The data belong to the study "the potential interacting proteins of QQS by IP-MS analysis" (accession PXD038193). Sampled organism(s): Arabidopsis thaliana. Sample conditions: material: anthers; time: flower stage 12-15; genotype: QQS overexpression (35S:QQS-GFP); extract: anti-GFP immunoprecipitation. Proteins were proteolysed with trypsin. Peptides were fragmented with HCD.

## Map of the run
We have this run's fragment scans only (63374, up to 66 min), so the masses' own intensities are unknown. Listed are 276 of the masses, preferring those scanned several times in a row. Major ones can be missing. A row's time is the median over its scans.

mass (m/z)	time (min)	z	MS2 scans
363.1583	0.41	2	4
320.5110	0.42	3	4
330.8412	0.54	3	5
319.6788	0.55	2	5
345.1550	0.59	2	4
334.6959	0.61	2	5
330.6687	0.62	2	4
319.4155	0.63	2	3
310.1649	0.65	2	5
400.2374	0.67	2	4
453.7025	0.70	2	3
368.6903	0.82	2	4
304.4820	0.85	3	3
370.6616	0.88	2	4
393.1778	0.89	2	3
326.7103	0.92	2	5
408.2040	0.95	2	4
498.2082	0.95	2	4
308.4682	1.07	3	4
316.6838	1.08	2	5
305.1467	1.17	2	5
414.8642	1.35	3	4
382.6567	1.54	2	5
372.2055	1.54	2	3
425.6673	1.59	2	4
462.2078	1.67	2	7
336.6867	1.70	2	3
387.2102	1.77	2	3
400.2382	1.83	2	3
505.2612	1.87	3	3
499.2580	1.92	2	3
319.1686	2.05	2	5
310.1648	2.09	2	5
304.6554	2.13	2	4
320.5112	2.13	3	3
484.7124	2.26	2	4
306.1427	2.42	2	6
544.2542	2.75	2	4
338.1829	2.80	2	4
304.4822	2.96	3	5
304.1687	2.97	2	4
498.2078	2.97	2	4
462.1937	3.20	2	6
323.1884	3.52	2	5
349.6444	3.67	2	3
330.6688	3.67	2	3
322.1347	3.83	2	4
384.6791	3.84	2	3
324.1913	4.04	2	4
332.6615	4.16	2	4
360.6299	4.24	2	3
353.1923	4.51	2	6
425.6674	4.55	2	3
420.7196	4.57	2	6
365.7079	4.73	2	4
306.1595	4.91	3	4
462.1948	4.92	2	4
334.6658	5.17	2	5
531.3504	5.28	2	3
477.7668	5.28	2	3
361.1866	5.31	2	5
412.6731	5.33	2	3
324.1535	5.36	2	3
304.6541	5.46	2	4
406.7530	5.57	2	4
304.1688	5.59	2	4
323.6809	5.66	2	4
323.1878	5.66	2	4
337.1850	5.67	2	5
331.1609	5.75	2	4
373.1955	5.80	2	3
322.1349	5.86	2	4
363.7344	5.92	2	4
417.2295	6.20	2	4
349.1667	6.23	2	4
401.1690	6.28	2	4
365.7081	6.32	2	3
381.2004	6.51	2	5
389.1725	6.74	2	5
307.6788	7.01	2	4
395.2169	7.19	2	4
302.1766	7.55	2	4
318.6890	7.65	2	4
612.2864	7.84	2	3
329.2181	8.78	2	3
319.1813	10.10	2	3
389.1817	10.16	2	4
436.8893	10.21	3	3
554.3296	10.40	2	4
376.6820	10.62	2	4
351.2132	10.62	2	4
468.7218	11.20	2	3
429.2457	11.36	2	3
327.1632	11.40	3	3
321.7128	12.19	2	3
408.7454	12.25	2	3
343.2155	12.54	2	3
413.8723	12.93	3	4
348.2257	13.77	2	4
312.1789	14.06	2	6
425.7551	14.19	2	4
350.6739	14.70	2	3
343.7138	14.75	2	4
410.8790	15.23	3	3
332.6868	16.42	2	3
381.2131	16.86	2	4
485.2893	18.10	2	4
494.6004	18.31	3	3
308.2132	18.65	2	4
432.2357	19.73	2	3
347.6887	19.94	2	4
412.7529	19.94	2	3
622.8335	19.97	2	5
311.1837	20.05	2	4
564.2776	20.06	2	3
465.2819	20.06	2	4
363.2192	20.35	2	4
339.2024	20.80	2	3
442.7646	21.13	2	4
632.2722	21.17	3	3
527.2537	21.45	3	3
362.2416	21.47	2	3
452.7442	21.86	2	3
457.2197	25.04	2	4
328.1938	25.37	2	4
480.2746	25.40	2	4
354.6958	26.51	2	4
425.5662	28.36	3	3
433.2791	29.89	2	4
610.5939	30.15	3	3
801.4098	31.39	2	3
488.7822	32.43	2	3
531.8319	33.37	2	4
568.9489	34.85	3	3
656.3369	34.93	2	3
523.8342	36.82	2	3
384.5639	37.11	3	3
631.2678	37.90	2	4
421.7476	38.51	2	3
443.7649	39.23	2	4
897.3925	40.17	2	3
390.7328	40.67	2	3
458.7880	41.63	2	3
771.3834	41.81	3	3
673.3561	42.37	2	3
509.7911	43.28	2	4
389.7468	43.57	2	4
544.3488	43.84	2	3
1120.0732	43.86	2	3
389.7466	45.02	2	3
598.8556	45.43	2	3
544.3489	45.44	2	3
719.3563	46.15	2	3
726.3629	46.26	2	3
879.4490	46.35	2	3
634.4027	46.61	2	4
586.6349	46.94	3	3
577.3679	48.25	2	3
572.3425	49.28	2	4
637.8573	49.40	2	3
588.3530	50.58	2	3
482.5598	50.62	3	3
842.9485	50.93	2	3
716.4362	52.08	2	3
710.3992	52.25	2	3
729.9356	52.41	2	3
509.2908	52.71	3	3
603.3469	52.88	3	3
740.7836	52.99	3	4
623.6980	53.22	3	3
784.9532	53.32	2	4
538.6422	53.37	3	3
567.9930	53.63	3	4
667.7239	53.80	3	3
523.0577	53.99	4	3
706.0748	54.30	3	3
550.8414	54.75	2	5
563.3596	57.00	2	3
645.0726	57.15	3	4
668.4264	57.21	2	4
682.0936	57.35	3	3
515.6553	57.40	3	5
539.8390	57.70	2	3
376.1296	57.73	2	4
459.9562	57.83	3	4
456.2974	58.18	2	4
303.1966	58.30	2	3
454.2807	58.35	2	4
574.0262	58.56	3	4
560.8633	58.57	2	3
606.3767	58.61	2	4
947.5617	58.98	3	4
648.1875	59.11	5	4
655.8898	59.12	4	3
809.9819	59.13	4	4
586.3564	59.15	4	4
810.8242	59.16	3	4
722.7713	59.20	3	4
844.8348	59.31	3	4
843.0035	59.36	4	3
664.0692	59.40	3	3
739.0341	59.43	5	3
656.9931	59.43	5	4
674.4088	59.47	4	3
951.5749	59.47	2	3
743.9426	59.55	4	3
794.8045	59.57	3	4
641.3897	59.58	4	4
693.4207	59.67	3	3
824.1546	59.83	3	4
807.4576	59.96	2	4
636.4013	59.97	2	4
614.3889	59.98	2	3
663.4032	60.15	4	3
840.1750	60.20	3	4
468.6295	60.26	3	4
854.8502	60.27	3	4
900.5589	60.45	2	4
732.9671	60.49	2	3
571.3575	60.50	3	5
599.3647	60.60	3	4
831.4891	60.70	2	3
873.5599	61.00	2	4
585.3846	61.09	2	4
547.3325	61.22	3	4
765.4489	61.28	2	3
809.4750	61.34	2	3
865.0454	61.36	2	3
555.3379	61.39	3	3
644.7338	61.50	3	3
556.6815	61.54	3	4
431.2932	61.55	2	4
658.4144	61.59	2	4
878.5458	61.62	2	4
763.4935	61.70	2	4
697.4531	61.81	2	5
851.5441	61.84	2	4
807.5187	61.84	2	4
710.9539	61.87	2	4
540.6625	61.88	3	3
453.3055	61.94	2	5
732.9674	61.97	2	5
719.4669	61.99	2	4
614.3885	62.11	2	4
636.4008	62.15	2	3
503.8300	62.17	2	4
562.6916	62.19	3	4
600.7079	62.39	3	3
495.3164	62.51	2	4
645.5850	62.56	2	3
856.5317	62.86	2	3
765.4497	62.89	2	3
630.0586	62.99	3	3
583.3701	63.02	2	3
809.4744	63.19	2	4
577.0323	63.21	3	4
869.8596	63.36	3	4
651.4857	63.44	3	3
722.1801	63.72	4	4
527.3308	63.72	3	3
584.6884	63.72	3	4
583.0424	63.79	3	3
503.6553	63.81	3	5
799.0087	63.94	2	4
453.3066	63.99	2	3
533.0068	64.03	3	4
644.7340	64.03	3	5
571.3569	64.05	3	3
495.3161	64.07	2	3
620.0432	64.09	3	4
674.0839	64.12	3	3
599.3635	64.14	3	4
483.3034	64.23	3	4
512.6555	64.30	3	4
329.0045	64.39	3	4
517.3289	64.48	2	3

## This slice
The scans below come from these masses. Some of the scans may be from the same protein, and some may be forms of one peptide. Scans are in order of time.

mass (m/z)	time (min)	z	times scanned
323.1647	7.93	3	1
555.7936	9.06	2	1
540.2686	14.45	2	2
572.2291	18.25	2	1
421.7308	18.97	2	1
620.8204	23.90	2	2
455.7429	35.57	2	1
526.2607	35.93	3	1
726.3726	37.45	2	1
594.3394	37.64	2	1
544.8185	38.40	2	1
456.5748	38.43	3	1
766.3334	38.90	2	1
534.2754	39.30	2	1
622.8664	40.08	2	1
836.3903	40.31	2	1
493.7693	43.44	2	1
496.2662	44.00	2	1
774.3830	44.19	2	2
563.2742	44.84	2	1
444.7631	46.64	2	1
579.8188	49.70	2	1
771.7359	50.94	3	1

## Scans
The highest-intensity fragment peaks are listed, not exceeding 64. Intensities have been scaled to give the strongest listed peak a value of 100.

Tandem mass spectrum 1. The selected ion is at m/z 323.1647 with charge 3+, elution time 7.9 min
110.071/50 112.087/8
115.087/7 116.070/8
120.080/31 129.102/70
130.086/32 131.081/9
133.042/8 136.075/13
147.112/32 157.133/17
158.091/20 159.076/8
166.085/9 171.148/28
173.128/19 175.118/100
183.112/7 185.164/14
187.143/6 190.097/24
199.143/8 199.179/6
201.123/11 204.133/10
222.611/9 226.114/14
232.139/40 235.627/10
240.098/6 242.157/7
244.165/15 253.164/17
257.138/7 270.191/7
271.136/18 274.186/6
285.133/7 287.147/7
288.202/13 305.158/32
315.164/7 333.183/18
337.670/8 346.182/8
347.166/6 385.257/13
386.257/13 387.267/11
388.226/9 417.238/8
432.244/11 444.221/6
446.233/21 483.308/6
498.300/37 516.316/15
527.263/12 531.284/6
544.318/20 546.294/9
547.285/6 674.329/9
Best candidate: GVHFGHGTR, 0.90
Peaks accounted for:
* 175.12 = y1
* 333.18 = y3
* 235.63 = y4(2+)
* 527.26 = y5
* 674.33 = y6
* 337.67 = y6(2+)
* 271.14 = y7(3+)
* 158.09 = y1-17
* 129.10 = a2
* 110.07 = imm. H
* 112.09 = imm. R-17
* 120.08 = imm. F

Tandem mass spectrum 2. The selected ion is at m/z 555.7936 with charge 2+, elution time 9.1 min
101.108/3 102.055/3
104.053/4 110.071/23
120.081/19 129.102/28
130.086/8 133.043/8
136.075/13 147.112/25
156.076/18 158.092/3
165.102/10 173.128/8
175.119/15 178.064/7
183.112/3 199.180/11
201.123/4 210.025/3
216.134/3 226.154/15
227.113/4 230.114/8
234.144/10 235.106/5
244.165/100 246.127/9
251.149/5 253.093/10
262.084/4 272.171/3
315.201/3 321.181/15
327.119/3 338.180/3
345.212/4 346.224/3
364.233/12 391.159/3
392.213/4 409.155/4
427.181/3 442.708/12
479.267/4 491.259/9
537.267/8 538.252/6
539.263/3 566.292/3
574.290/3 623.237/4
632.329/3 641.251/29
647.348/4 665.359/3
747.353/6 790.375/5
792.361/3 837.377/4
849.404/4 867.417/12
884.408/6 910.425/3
Best candidate: LIHDSVSDPK, 0.99
Peaks accounted for:
* 147.11 = y1
* 244.17 = y2
* 632.33 = y6
* 747.35 = y7
* 884.41 = y8
* 442.71 = y8(2+)
* 364.23 = b3
* 566.29 = b5
* 665.36 = b6
* 867.42 = b8
* 129.10 = y1-18
* 130.09 = y1-17
* 226.15 = y2-18
* 346.22 = b3-18
* 647.35 = b6-18
* 849.40 = b8-18
* 199.18 = a2
* 251.15 = IH internal
* 253.09 = HD internal
* 101.11 = imm. K
* 110.07 = imm. H

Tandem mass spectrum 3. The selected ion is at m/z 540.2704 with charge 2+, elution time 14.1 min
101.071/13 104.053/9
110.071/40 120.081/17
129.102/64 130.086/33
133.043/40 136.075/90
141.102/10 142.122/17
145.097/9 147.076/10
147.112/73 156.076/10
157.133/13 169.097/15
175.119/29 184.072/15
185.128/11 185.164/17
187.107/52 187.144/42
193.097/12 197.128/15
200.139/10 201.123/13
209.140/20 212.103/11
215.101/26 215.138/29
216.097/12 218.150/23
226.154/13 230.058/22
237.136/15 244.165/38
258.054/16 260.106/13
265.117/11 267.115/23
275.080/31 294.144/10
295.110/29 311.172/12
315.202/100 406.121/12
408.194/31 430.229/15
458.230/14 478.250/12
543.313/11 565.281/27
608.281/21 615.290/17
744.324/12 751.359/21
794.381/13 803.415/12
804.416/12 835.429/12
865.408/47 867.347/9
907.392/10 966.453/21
Best candidate: LTNWSTTEK, 0.99
Peaks accounted for:
* 147.11 = y1
* 478.25 = y4
* 565.28 = y5
* 751.36 = y6
* 865.41 = y7
* 966.45 = y8
* 215.14 = b2
* 129.10 = y1-18
* 130.09 = y1-17
* 197.13 = b2-18
* 311.17 = b3-18
* 187.14 = a2

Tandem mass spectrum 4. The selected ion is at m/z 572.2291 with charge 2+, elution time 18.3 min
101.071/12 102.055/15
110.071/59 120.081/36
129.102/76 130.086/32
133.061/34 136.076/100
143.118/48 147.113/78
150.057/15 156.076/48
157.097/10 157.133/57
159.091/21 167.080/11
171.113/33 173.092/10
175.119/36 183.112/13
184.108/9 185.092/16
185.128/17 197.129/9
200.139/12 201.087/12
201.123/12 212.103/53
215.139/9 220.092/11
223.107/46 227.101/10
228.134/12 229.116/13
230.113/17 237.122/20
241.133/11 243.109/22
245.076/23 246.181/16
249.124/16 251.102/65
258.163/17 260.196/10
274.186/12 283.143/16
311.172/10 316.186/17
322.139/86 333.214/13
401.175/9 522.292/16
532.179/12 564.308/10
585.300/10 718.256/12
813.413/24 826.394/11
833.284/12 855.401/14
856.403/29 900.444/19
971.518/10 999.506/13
Best candidate: unidentified

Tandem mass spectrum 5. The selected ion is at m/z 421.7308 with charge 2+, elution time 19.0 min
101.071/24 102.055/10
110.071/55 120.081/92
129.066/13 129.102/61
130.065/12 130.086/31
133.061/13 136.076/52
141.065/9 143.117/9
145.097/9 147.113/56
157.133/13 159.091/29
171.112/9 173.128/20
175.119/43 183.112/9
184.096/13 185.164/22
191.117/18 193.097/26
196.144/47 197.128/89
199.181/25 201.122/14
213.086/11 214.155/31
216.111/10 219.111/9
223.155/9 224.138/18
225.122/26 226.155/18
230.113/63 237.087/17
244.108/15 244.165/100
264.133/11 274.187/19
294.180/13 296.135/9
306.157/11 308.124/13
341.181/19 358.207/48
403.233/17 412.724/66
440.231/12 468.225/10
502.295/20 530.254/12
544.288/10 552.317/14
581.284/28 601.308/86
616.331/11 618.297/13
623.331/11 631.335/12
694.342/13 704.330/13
Best candidate: QLGWNPK, 0.99
Peaks accounted for:
* 147.11 = y1
* 244.17 = y2
* 358.21 = y3
* 544.29 = y4
* 601.31 = y5
* 129.10 = y1-18
* 130.09 = y1-17
* 226.16 = y2-18
* 341.18 = y3-17
* 264.13 = y4-17(2+)
* 224.14 = b2-18
* 225.12 = b2-17
* 468.23 = b4-17
* 581.28 = b5-18
* 101.07 = a1
* 214.16 = a2
* 412.72 = p-18(2+)
* 159.09 = imm. W

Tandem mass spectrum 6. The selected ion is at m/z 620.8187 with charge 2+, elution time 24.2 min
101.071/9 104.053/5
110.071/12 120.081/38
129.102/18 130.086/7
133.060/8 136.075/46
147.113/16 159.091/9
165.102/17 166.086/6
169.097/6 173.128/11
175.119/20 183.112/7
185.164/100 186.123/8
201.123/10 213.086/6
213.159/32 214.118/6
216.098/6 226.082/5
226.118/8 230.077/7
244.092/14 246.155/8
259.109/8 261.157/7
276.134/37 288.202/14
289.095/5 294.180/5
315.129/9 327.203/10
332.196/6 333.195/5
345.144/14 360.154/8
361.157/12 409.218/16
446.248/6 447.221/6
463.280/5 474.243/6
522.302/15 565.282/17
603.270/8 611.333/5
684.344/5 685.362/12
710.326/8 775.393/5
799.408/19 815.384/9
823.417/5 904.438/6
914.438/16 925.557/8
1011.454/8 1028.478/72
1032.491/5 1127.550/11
Best candidate: IVNDNYLYAR, 0.99
Peaks accounted for:
* 175.12 = y1
* 246.16 = y2
* 409.22 = y3
* 522.30 = y4
* 685.36 = y5
* 799.41 = y6
* 914.44 = y7
* 1028.48 = y8
* 1127.55 = y9
* 213.16 = b2
* 327.20 = b3
* 1011.45 = y8-17
* 815.38 = b7-17
* 185.16 = a2
* 186.12 = VN-28 internal
* 214.12 = VN internal
* 230.08 = ND internal
* 136.08 = imm. Y

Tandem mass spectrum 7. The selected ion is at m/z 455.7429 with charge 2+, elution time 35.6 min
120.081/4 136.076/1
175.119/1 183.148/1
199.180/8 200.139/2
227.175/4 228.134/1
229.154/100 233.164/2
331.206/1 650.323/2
Best candidate: LFFGDVGR, 0.60
Peaks accounted for:
* 175.12 = y1
* 331.21 = y3
* 650.32 = y6
* 233.16 = a2
* 120.08 = imm. F

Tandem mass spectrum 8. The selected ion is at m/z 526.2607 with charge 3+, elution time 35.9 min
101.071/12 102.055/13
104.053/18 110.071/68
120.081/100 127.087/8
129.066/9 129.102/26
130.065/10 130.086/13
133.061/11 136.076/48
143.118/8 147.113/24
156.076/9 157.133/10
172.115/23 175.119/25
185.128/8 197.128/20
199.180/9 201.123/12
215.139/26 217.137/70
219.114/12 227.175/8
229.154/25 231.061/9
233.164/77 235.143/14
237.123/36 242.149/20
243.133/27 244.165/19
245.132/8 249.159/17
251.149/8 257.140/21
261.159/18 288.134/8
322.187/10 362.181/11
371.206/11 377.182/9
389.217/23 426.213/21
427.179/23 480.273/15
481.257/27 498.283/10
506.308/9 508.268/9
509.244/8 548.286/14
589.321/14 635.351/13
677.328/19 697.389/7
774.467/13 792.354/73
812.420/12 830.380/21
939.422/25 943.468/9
Best candidate: MIGAGGFIGSHLC(cam)EK, 0.60
Peaks accounted for:
* 147.11 = y1
* 830.38 = y7
* 943.47 = y8
* 245.13 = b2
* 129.10 = y1-18
* 130.09 = y1-17
* 217.14 = a2
* 242.15 = IGA internal
* 102.06 = imm. E
* 104.05 = imm. M
* 110.07 = imm. H
* 120.08 = imm. F

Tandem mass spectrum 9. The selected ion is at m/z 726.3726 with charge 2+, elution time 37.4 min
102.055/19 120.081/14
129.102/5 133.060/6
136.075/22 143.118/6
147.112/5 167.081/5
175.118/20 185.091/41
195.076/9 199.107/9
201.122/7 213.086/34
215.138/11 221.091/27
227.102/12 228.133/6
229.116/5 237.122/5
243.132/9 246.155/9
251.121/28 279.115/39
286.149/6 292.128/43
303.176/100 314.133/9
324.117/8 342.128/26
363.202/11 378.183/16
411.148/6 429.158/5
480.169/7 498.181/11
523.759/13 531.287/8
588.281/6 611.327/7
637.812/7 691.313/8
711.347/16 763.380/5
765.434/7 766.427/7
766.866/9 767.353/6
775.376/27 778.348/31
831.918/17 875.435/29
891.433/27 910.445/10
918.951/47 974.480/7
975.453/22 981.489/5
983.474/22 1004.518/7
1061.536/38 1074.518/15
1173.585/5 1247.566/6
Best candidate: YGAVGLLSC(cam)GVEAR, 0.99
Peaks accounted for:
* 175.12 = y1
* 246.16 = y2
* 531.29 = y5
* 691.31 = y6
* 778.35 = y7
* 891.43 = y8
* 1004.52 = y9
* 1061.54 = y10
* 221.09 = b2
* 292.13 = b3
* 228.13 = GAV internal
* 102.06 = imm. E
* 136.08 = imm. Y

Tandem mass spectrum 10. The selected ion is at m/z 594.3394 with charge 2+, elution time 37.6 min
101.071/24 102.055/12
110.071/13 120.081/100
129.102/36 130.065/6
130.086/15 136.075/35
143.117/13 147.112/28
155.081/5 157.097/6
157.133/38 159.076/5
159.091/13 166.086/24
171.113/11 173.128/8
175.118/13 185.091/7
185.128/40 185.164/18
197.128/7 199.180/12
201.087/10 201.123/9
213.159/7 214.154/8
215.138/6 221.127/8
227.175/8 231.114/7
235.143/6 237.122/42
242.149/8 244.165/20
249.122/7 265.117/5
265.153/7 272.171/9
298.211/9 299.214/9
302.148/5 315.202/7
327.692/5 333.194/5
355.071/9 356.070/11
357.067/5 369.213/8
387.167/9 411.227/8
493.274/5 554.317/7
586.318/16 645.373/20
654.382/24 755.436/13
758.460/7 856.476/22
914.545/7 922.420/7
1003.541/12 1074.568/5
Best candidate: LAFTTPELAPK, 0.99
Peaks accounted for:
* 147.11 = y1
* 244.17 = y2
* 315.20 = y3
* 654.38 = y6
* 327.69 = y6(2+)
* 755.44 = y7
* 856.48 = y8
* 1003.54 = y9
* 185.13 = b2
* 129.10 = y1-18
* 130.09 = y1-17
* 369.21 = y7-18(2+)
* 493.27 = y9-18(2+)
* 157.13 = a2
* 102.06 = imm. E
* 120.08 = imm. F

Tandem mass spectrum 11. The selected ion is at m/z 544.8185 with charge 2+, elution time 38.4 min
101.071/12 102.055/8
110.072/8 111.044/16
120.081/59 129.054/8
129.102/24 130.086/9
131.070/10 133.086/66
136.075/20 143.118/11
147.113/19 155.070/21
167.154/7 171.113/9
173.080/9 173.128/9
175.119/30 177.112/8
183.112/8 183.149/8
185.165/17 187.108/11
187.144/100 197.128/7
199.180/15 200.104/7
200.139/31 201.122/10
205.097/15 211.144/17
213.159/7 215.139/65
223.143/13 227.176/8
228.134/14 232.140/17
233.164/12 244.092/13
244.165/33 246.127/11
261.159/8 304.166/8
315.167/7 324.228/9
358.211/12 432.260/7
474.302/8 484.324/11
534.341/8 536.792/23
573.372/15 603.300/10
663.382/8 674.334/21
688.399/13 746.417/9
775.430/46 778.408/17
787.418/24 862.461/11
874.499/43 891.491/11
Best candidate: TLVSDVVSIR, 0.55 / TLVSDKINAK, 0.45
The evidence is split between these peptides.
Peaks accounted for (first sequence):
* 175.12 = y1
* 474.30 = y4
* 573.37 = y5
* 688.40 = y6
* 775.43 = y7
* 874.50 = y8
* 215.14 = b2
* 358.21 = y3-17
* 197.13 = b2-18
* 187.14 = a2

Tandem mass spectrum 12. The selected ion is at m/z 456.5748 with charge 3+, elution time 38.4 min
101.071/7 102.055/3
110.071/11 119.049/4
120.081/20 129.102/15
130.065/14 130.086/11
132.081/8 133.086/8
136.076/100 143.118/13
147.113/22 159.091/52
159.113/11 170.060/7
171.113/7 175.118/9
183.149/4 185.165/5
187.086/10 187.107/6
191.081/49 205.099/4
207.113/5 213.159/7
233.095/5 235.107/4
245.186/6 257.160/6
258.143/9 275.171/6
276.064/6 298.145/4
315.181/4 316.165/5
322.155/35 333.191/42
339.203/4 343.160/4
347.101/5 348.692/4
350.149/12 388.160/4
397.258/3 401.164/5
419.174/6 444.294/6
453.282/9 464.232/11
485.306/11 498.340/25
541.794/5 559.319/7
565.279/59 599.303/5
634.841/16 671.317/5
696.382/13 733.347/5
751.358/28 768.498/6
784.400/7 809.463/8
Best candidate: VADC(cam)LLHDVGIR, 0.90
Peaks accounted for:
* 175.12 = y1
* 444.29 = y4
* 559.32 = y5
* 696.38 = y6
* 348.69 = y6(2+)
* 809.46 = y7
* 541.79 = y9(2+)
* 599.30 = y10(2+)
* 171.11 = b2
* 143.12 = a2
* 258.14 = a3
* 110.07 = imm. H

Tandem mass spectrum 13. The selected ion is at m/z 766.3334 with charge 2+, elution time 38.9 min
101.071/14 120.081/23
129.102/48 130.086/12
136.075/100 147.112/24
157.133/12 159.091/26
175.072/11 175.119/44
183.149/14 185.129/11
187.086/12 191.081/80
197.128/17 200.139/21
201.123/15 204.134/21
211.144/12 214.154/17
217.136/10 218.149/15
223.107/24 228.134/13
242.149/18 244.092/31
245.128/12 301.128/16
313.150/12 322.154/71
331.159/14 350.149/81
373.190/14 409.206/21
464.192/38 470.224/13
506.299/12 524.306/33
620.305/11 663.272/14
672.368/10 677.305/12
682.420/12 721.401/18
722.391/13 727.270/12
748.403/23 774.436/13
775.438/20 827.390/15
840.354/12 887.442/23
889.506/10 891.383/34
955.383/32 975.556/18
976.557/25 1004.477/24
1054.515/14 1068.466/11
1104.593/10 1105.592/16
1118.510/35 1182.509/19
Best candidate: YWNIDLEEM(ox)M(ox)R, 0.99
Peaks accounted for:
* 175.12 = y1
* 322.15 = y2
* 727.27 = y5
* 840.35 = y6
* 955.38 = y7
* 1068.47 = y8
* 1182.51 = y9
* 350.15 = b2
* 464.19 = b3
* 663.27 = y5-64
* 891.38 = y7-64
* 1118.51 = y9-64
* 136.08 = imm. Y
* 159.09 = imm. W

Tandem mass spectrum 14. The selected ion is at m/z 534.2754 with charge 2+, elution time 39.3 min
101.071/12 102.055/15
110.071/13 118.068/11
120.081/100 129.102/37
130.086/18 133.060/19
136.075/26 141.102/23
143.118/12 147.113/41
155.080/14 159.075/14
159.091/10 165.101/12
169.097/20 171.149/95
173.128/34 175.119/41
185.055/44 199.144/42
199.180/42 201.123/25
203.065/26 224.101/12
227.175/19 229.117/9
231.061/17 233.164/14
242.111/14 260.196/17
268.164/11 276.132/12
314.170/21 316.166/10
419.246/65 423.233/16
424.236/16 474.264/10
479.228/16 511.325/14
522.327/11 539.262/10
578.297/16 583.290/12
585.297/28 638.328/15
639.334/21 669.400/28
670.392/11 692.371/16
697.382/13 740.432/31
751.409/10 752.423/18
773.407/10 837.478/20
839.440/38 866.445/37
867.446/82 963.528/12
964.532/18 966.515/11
Best candidate: DDPAFYVLK, 0.99
Peaks accounted for:
* 147.11 = y1
* 260.20 = y2
* 522.33 = y4
* 669.40 = y5
* 740.43 = y6
* 837.48 = y7
* 419.25 = y7(2+)
* 231.06 = b2
* 129.10 = y1-18
* 130.09 = y1-17
* 203.07 = a2
* 316.17 = PAF internal
* 479.23 = PAFY internal
* 578.30 = PAFYV internal
* 120.08 = imm. F
* 136.08 = imm. Y

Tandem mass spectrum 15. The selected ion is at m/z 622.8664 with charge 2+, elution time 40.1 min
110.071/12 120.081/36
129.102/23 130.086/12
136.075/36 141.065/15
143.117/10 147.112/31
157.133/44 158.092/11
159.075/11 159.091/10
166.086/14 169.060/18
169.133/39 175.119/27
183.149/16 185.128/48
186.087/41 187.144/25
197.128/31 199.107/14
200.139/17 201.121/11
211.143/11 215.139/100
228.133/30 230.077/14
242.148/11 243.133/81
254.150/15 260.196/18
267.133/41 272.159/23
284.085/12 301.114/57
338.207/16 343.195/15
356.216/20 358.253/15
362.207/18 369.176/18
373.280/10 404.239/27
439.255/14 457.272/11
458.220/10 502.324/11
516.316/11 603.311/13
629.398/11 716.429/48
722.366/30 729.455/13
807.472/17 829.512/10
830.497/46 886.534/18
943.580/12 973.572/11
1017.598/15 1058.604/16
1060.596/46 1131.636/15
Best candidate: IASSGISIVLER, 0.99
Peaks accounted for:
* 175.12 = y1
* 516.32 = y4
* 629.40 = y5
* 716.43 = y6
* 829.51 = y7
* 886.53 = y8
* 973.57 = y9
* 1060.60 = y10
* 1131.64 = y11
* 185.13 = b2
* 272.16 = b3
* 158.09 = y1-17
* 254.15 = b3-18
* 157.13 = a2

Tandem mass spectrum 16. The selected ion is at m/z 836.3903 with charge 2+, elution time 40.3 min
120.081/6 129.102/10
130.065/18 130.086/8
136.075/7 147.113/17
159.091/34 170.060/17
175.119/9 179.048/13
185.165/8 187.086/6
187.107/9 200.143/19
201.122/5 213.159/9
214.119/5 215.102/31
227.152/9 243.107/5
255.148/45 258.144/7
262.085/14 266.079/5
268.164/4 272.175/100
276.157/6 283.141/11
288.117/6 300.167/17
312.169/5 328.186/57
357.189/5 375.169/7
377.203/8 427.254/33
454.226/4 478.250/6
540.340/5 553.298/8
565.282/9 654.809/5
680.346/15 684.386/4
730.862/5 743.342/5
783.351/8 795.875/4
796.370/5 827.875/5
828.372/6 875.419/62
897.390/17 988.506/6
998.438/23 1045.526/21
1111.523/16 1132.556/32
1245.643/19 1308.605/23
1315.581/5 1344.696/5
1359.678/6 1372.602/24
Relative to scan 3, the neutral mass is about 592.24 Da heavier. Recurring here: scan 3's y1, y4 and y5.
Best candidate: WLGGM(ox)LTNW(diox)STTEK, 0.90
Peaks accounted for:
* 147.11 = y1
* 276.16 = y2
* 377.20 = y3
* 478.25 = y4
* 565.28 = y5
* 783.35 = y6
* 897.39 = y7
* 998.44 = y8
* 1111.52 = y9
* 1315.58 = y11
* 1372.60 = y12
* 743.34 = y13(2+)
* 300.17 = b2
* 357.19 = b3
* 129.10 = y1-18
* 130.09 = y1-17
* 258.14 = y2-18
* 1308.61 = y12-64
* 272.18 = a2
* 827.88 = p-17(2+)
* 262.09 = GGM(ox) internal
* 375.17 = LGGM(ox) internal
* 159.09 = imm. W
* 828.37 = p-17(2+) iso1

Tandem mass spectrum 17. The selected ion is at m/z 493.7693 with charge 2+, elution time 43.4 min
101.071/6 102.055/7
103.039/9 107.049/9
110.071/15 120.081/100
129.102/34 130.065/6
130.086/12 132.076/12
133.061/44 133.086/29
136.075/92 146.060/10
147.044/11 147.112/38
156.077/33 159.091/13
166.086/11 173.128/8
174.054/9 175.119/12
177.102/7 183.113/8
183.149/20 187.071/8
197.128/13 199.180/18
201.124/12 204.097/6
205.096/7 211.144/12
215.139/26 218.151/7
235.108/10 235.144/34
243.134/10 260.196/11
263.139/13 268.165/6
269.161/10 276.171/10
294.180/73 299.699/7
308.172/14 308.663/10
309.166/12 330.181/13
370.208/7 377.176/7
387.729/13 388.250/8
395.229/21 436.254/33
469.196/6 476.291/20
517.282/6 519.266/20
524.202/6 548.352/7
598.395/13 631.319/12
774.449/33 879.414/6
Best candidate: ELINFTLH, 0.90
Peaks accounted for:
* 156.08 = y1
* 269.16 = y2
* 370.21 = y3
* 517.28 = y4
* 631.32 = y5
* 243.13 = b2
* 102.06 = a1
* 215.14 = a2
* 110.07 = imm. H
* 120.08 = imm. F

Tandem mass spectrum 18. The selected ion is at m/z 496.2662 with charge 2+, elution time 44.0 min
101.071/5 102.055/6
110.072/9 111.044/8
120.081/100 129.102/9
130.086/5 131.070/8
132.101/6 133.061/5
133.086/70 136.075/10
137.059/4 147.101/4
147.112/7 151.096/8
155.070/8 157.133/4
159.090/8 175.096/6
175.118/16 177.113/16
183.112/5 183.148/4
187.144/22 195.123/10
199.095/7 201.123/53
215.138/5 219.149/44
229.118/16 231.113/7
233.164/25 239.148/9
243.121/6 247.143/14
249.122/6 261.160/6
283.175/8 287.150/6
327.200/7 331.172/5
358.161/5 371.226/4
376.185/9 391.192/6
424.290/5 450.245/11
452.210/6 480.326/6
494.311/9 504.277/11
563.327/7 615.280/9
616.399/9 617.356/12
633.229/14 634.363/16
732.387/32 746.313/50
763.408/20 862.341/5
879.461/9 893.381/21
Best candidate: DLEALFQR, 0.99
Peaks accounted for:
* 175.12 = y1
* 450.25 = y3
* 563.33 = y4
* 634.36 = y5
* 763.41 = y6
* 229.12 = b2
* 358.16 = b3
* 201.12 = a2
* 101.07 = imm. Q
* 102.06 = imm. E
* 120.08 = imm. F

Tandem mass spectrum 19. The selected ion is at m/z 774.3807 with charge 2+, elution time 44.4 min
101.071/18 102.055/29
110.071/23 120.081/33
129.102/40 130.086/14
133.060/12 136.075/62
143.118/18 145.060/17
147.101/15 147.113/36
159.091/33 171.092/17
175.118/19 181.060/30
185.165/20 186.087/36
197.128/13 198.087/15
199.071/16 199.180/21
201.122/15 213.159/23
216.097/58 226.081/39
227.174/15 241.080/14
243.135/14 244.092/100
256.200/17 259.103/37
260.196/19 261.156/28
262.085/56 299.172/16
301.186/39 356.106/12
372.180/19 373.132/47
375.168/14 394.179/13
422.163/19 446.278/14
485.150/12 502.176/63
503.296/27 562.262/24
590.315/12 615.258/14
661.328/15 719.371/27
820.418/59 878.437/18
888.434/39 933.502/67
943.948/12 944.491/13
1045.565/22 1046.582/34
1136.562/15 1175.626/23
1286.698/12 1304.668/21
Best candidate: NEEEIITSEGWLK, 0.99
Peaks accounted for:
* 147.11 = y1
* 260.20 = y2
* 446.28 = y3
* 503.30 = y4
* 719.37 = y6
* 820.42 = y7
* 933.50 = y8
* 1046.58 = y9
* 1175.63 = y10
* 1304.67 = y11
* 244.09 = b2
* 373.13 = b3
* 502.18 = b4
* 615.26 = b5
* 129.10 = y1-18
* 130.09 = y1-17
* 226.08 = b2-18
* 356.11 = b3-17
* 485.15 = b4-17
* 216.10 = a2
* 199.18 = II-28 internal
* 227.17 = II internal
* 243.14 = EI internal
* 102.06 = imm. E
* 159.09 = imm. W

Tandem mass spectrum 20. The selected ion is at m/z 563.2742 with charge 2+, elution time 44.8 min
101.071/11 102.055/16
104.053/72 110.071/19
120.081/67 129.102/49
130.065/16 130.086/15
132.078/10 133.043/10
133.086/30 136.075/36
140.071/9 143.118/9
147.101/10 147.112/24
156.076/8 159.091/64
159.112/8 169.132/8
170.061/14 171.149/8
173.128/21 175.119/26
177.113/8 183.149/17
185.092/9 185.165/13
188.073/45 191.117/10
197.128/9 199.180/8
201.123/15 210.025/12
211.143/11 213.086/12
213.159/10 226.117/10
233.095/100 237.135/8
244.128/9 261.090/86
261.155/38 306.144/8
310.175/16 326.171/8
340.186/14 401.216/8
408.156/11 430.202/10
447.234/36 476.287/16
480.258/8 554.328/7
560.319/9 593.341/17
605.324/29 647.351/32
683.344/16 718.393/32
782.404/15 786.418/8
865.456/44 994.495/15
Best candidate: MEFASLWNK, 0.99
Peaks accounted for:
* 147.11 = y1
* 261.16 = y2
* 447.23 = y3
* 560.32 = y4
* 647.35 = y5
* 718.39 = y6
* 865.46 = y7
* 994.50 = y8
* 261.09 = b2
* 408.16 = b3
* 129.10 = y1-18
* 130.09 = y1-17
* 244.13 = y2-17
* 233.10 = a2
* 173.13 = SL-28 internal
* 201.12 = SL internal
* 306.14 = FAS internal
* 102.06 = imm. E
* 104.05 = imm. M
* 120.08 = imm. F
* 159.09 = imm. W

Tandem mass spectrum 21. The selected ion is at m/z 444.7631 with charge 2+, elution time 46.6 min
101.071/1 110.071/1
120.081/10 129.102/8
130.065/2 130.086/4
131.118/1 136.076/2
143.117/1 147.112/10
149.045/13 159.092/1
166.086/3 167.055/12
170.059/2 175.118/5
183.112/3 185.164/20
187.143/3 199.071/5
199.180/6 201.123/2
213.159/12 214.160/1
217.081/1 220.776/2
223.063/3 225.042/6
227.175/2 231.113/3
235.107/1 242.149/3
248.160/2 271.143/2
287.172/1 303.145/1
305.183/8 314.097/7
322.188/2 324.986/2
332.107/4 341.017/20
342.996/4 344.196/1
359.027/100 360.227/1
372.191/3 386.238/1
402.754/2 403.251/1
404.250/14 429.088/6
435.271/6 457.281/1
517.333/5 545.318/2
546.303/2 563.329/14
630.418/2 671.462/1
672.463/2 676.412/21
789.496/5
Best candidate: (pyro)-QFLIVGTK, 0.99
Peaks accounted for:
* 147.11 = y1
* 248.16 = y2
* 305.18 = y3
* 404.25 = y4
* 517.33 = y5
* 630.42 = y6
* 372.19 = b3
* 129.10 = y1-18
* 130.09 = y1-17
* 287.17 = y3-18
* 386.24 = y4-18
* 231.11 = a2
* 344.20 = a3
* 101.07 = imm. Q
* 120.08 = imm. F

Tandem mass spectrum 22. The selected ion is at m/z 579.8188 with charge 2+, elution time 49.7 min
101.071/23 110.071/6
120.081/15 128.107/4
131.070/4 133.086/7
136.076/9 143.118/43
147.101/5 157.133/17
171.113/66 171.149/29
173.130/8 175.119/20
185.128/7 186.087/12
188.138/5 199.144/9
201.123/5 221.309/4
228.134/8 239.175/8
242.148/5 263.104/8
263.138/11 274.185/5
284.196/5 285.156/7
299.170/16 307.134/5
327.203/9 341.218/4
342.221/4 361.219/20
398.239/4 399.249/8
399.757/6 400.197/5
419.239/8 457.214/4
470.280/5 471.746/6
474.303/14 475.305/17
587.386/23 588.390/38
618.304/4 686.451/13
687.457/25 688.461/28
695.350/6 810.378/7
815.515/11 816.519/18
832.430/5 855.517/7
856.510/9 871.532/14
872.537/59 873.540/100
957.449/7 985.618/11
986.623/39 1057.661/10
Best candidate: VVQLTAFHPF, 0.55
Peaks accounted for:
* 263.14 = y2
* 400.20 = y3
* 618.30 = y5
* 832.43 = y7
* 199.14 = b2
* 327.20 = b3
* 471.75 = y8-18(2+)
* 171.15 = a2
* 101.07 = imm. Q
* 110.07 = imm. H
* 120.08 = imm. F

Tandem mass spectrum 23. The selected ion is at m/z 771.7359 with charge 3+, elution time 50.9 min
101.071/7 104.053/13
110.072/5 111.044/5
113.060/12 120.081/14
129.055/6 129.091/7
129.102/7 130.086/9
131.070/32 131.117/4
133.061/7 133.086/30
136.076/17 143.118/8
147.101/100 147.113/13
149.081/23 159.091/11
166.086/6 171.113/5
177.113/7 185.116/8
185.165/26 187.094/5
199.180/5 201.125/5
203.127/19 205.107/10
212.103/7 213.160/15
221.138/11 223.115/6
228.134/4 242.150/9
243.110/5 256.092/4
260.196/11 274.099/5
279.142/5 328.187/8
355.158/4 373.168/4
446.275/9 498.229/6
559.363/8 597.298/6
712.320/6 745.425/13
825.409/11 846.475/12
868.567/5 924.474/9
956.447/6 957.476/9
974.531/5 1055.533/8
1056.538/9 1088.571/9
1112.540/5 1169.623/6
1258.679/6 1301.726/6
Best candidate: IVDPNTGQVMGLNQTGELWLK, 0.99
Peaks accounted for:
* 147.11 = y1
* 260.20 = y2
* 446.28 = y3
* 559.36 = y4
* 745.43 = y6
* 846.48 = y7
* 974.53 = y8
* 1088.57 = y9
* 1258.68 = y11
* 213.16 = b2
* 328.19 = b3
* 825.41 = b8
* 924.47 = b9
* 1112.54 = b11
* 129.10 = y1-18
* 130.09 = y1-17
* 185.17 = a2
* 498.23 = PNTGQ internal
* 597.30 = PNTGQV internal
* 101.07 = imm. Q
* 104.05 = imm. M
* 159.09 = imm. W

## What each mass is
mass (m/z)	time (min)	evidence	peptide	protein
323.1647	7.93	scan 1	GVHFGHGTR	rps2
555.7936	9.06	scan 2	LIHDSVSDPK	hypothetical protein (A0A7G2EEJ6)
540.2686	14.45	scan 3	LTNWSTTEK	rps2
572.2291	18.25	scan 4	unknown	-
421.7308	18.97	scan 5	QLGWNPK	AXS1 (or a close relative)
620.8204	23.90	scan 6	IVNDNYLYAR	Nucleolar protein 56 (A0A7G2E185)
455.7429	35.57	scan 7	LFFGDVGR (uncertain)	EMB2247, if the peptide is right
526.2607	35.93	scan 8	MIGAGGFIGSHLC(cam)EK (uncertain)	AXS1 (or a close relative), if the peptide is right
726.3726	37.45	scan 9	YGAVGLLSC(cam)GVEAR	4CLL8
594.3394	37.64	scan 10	LAFTTPELAPK	4CLL8
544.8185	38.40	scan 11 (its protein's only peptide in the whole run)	TLVSDVVSIR (uncertain)	SWI3B, if the peptide is right (rests on one peptide)
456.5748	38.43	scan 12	VADC(cam)LLHDVGIR	4CLL8
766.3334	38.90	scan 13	YWNIDLEEM(ox)M(ox)R	rps2
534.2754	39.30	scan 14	DDPAFYVLK	AXS1
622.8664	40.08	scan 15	IASSGISIVLER	4CLL8
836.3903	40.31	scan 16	WLGGM(ox)LTNW(diox)STTEK	rps2
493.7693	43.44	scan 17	ELINFTLH	PMM
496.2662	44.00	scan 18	DLEALFQR	CLPB3
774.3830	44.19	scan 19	NEEEIITSEGWLK	4CLL8
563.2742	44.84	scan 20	MEFASLWNK	hypothetical protein (A0A7G2EEJ6)
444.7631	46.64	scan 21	(pyro)-QFLIVGTK	rps2
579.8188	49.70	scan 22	VVQLTAFHPF (uncertain)	Nucleolar protein 56 (A0A7G2E185), if the peptide is right
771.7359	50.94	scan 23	IVDPNTGQVMGLNQTGELWLK	4CLL8

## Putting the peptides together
- Scans 1, 3, 13, 16 and 21: 5 peptides of Small ribosomal subunit protein uS2c (rps2, P56797). These scans cover residues 5-15, 17-25, 70-77 and 100-113 of its 236 residues.
- Scans 2 and 20: 2 peptides of hypothetical protein (AT9943_LOCUS7923, A0A7G2EEJ6). These scans cover residues 930-939 and 959-967 of its 985 residues.
- Scans 5 and 14: 2 peptides of UDP-D-apiose/UDP-D-xylose synthase 1 (AXS1, Q9ZUY6). These scans cover residues 159-167 and 351-357 of its 389 residues. 1 of the peptides could also come from a close relative. Scan 8 may belong here too.
- Scans 9, 10, 12, 15, 19 and 23: 6 peptides of 4-coumarate--CoA ligase-like 8 (4CLL8, Q84P26). These scans cover residues 77-88, 140-162, 370-404 and 415-427 of its 550 residues.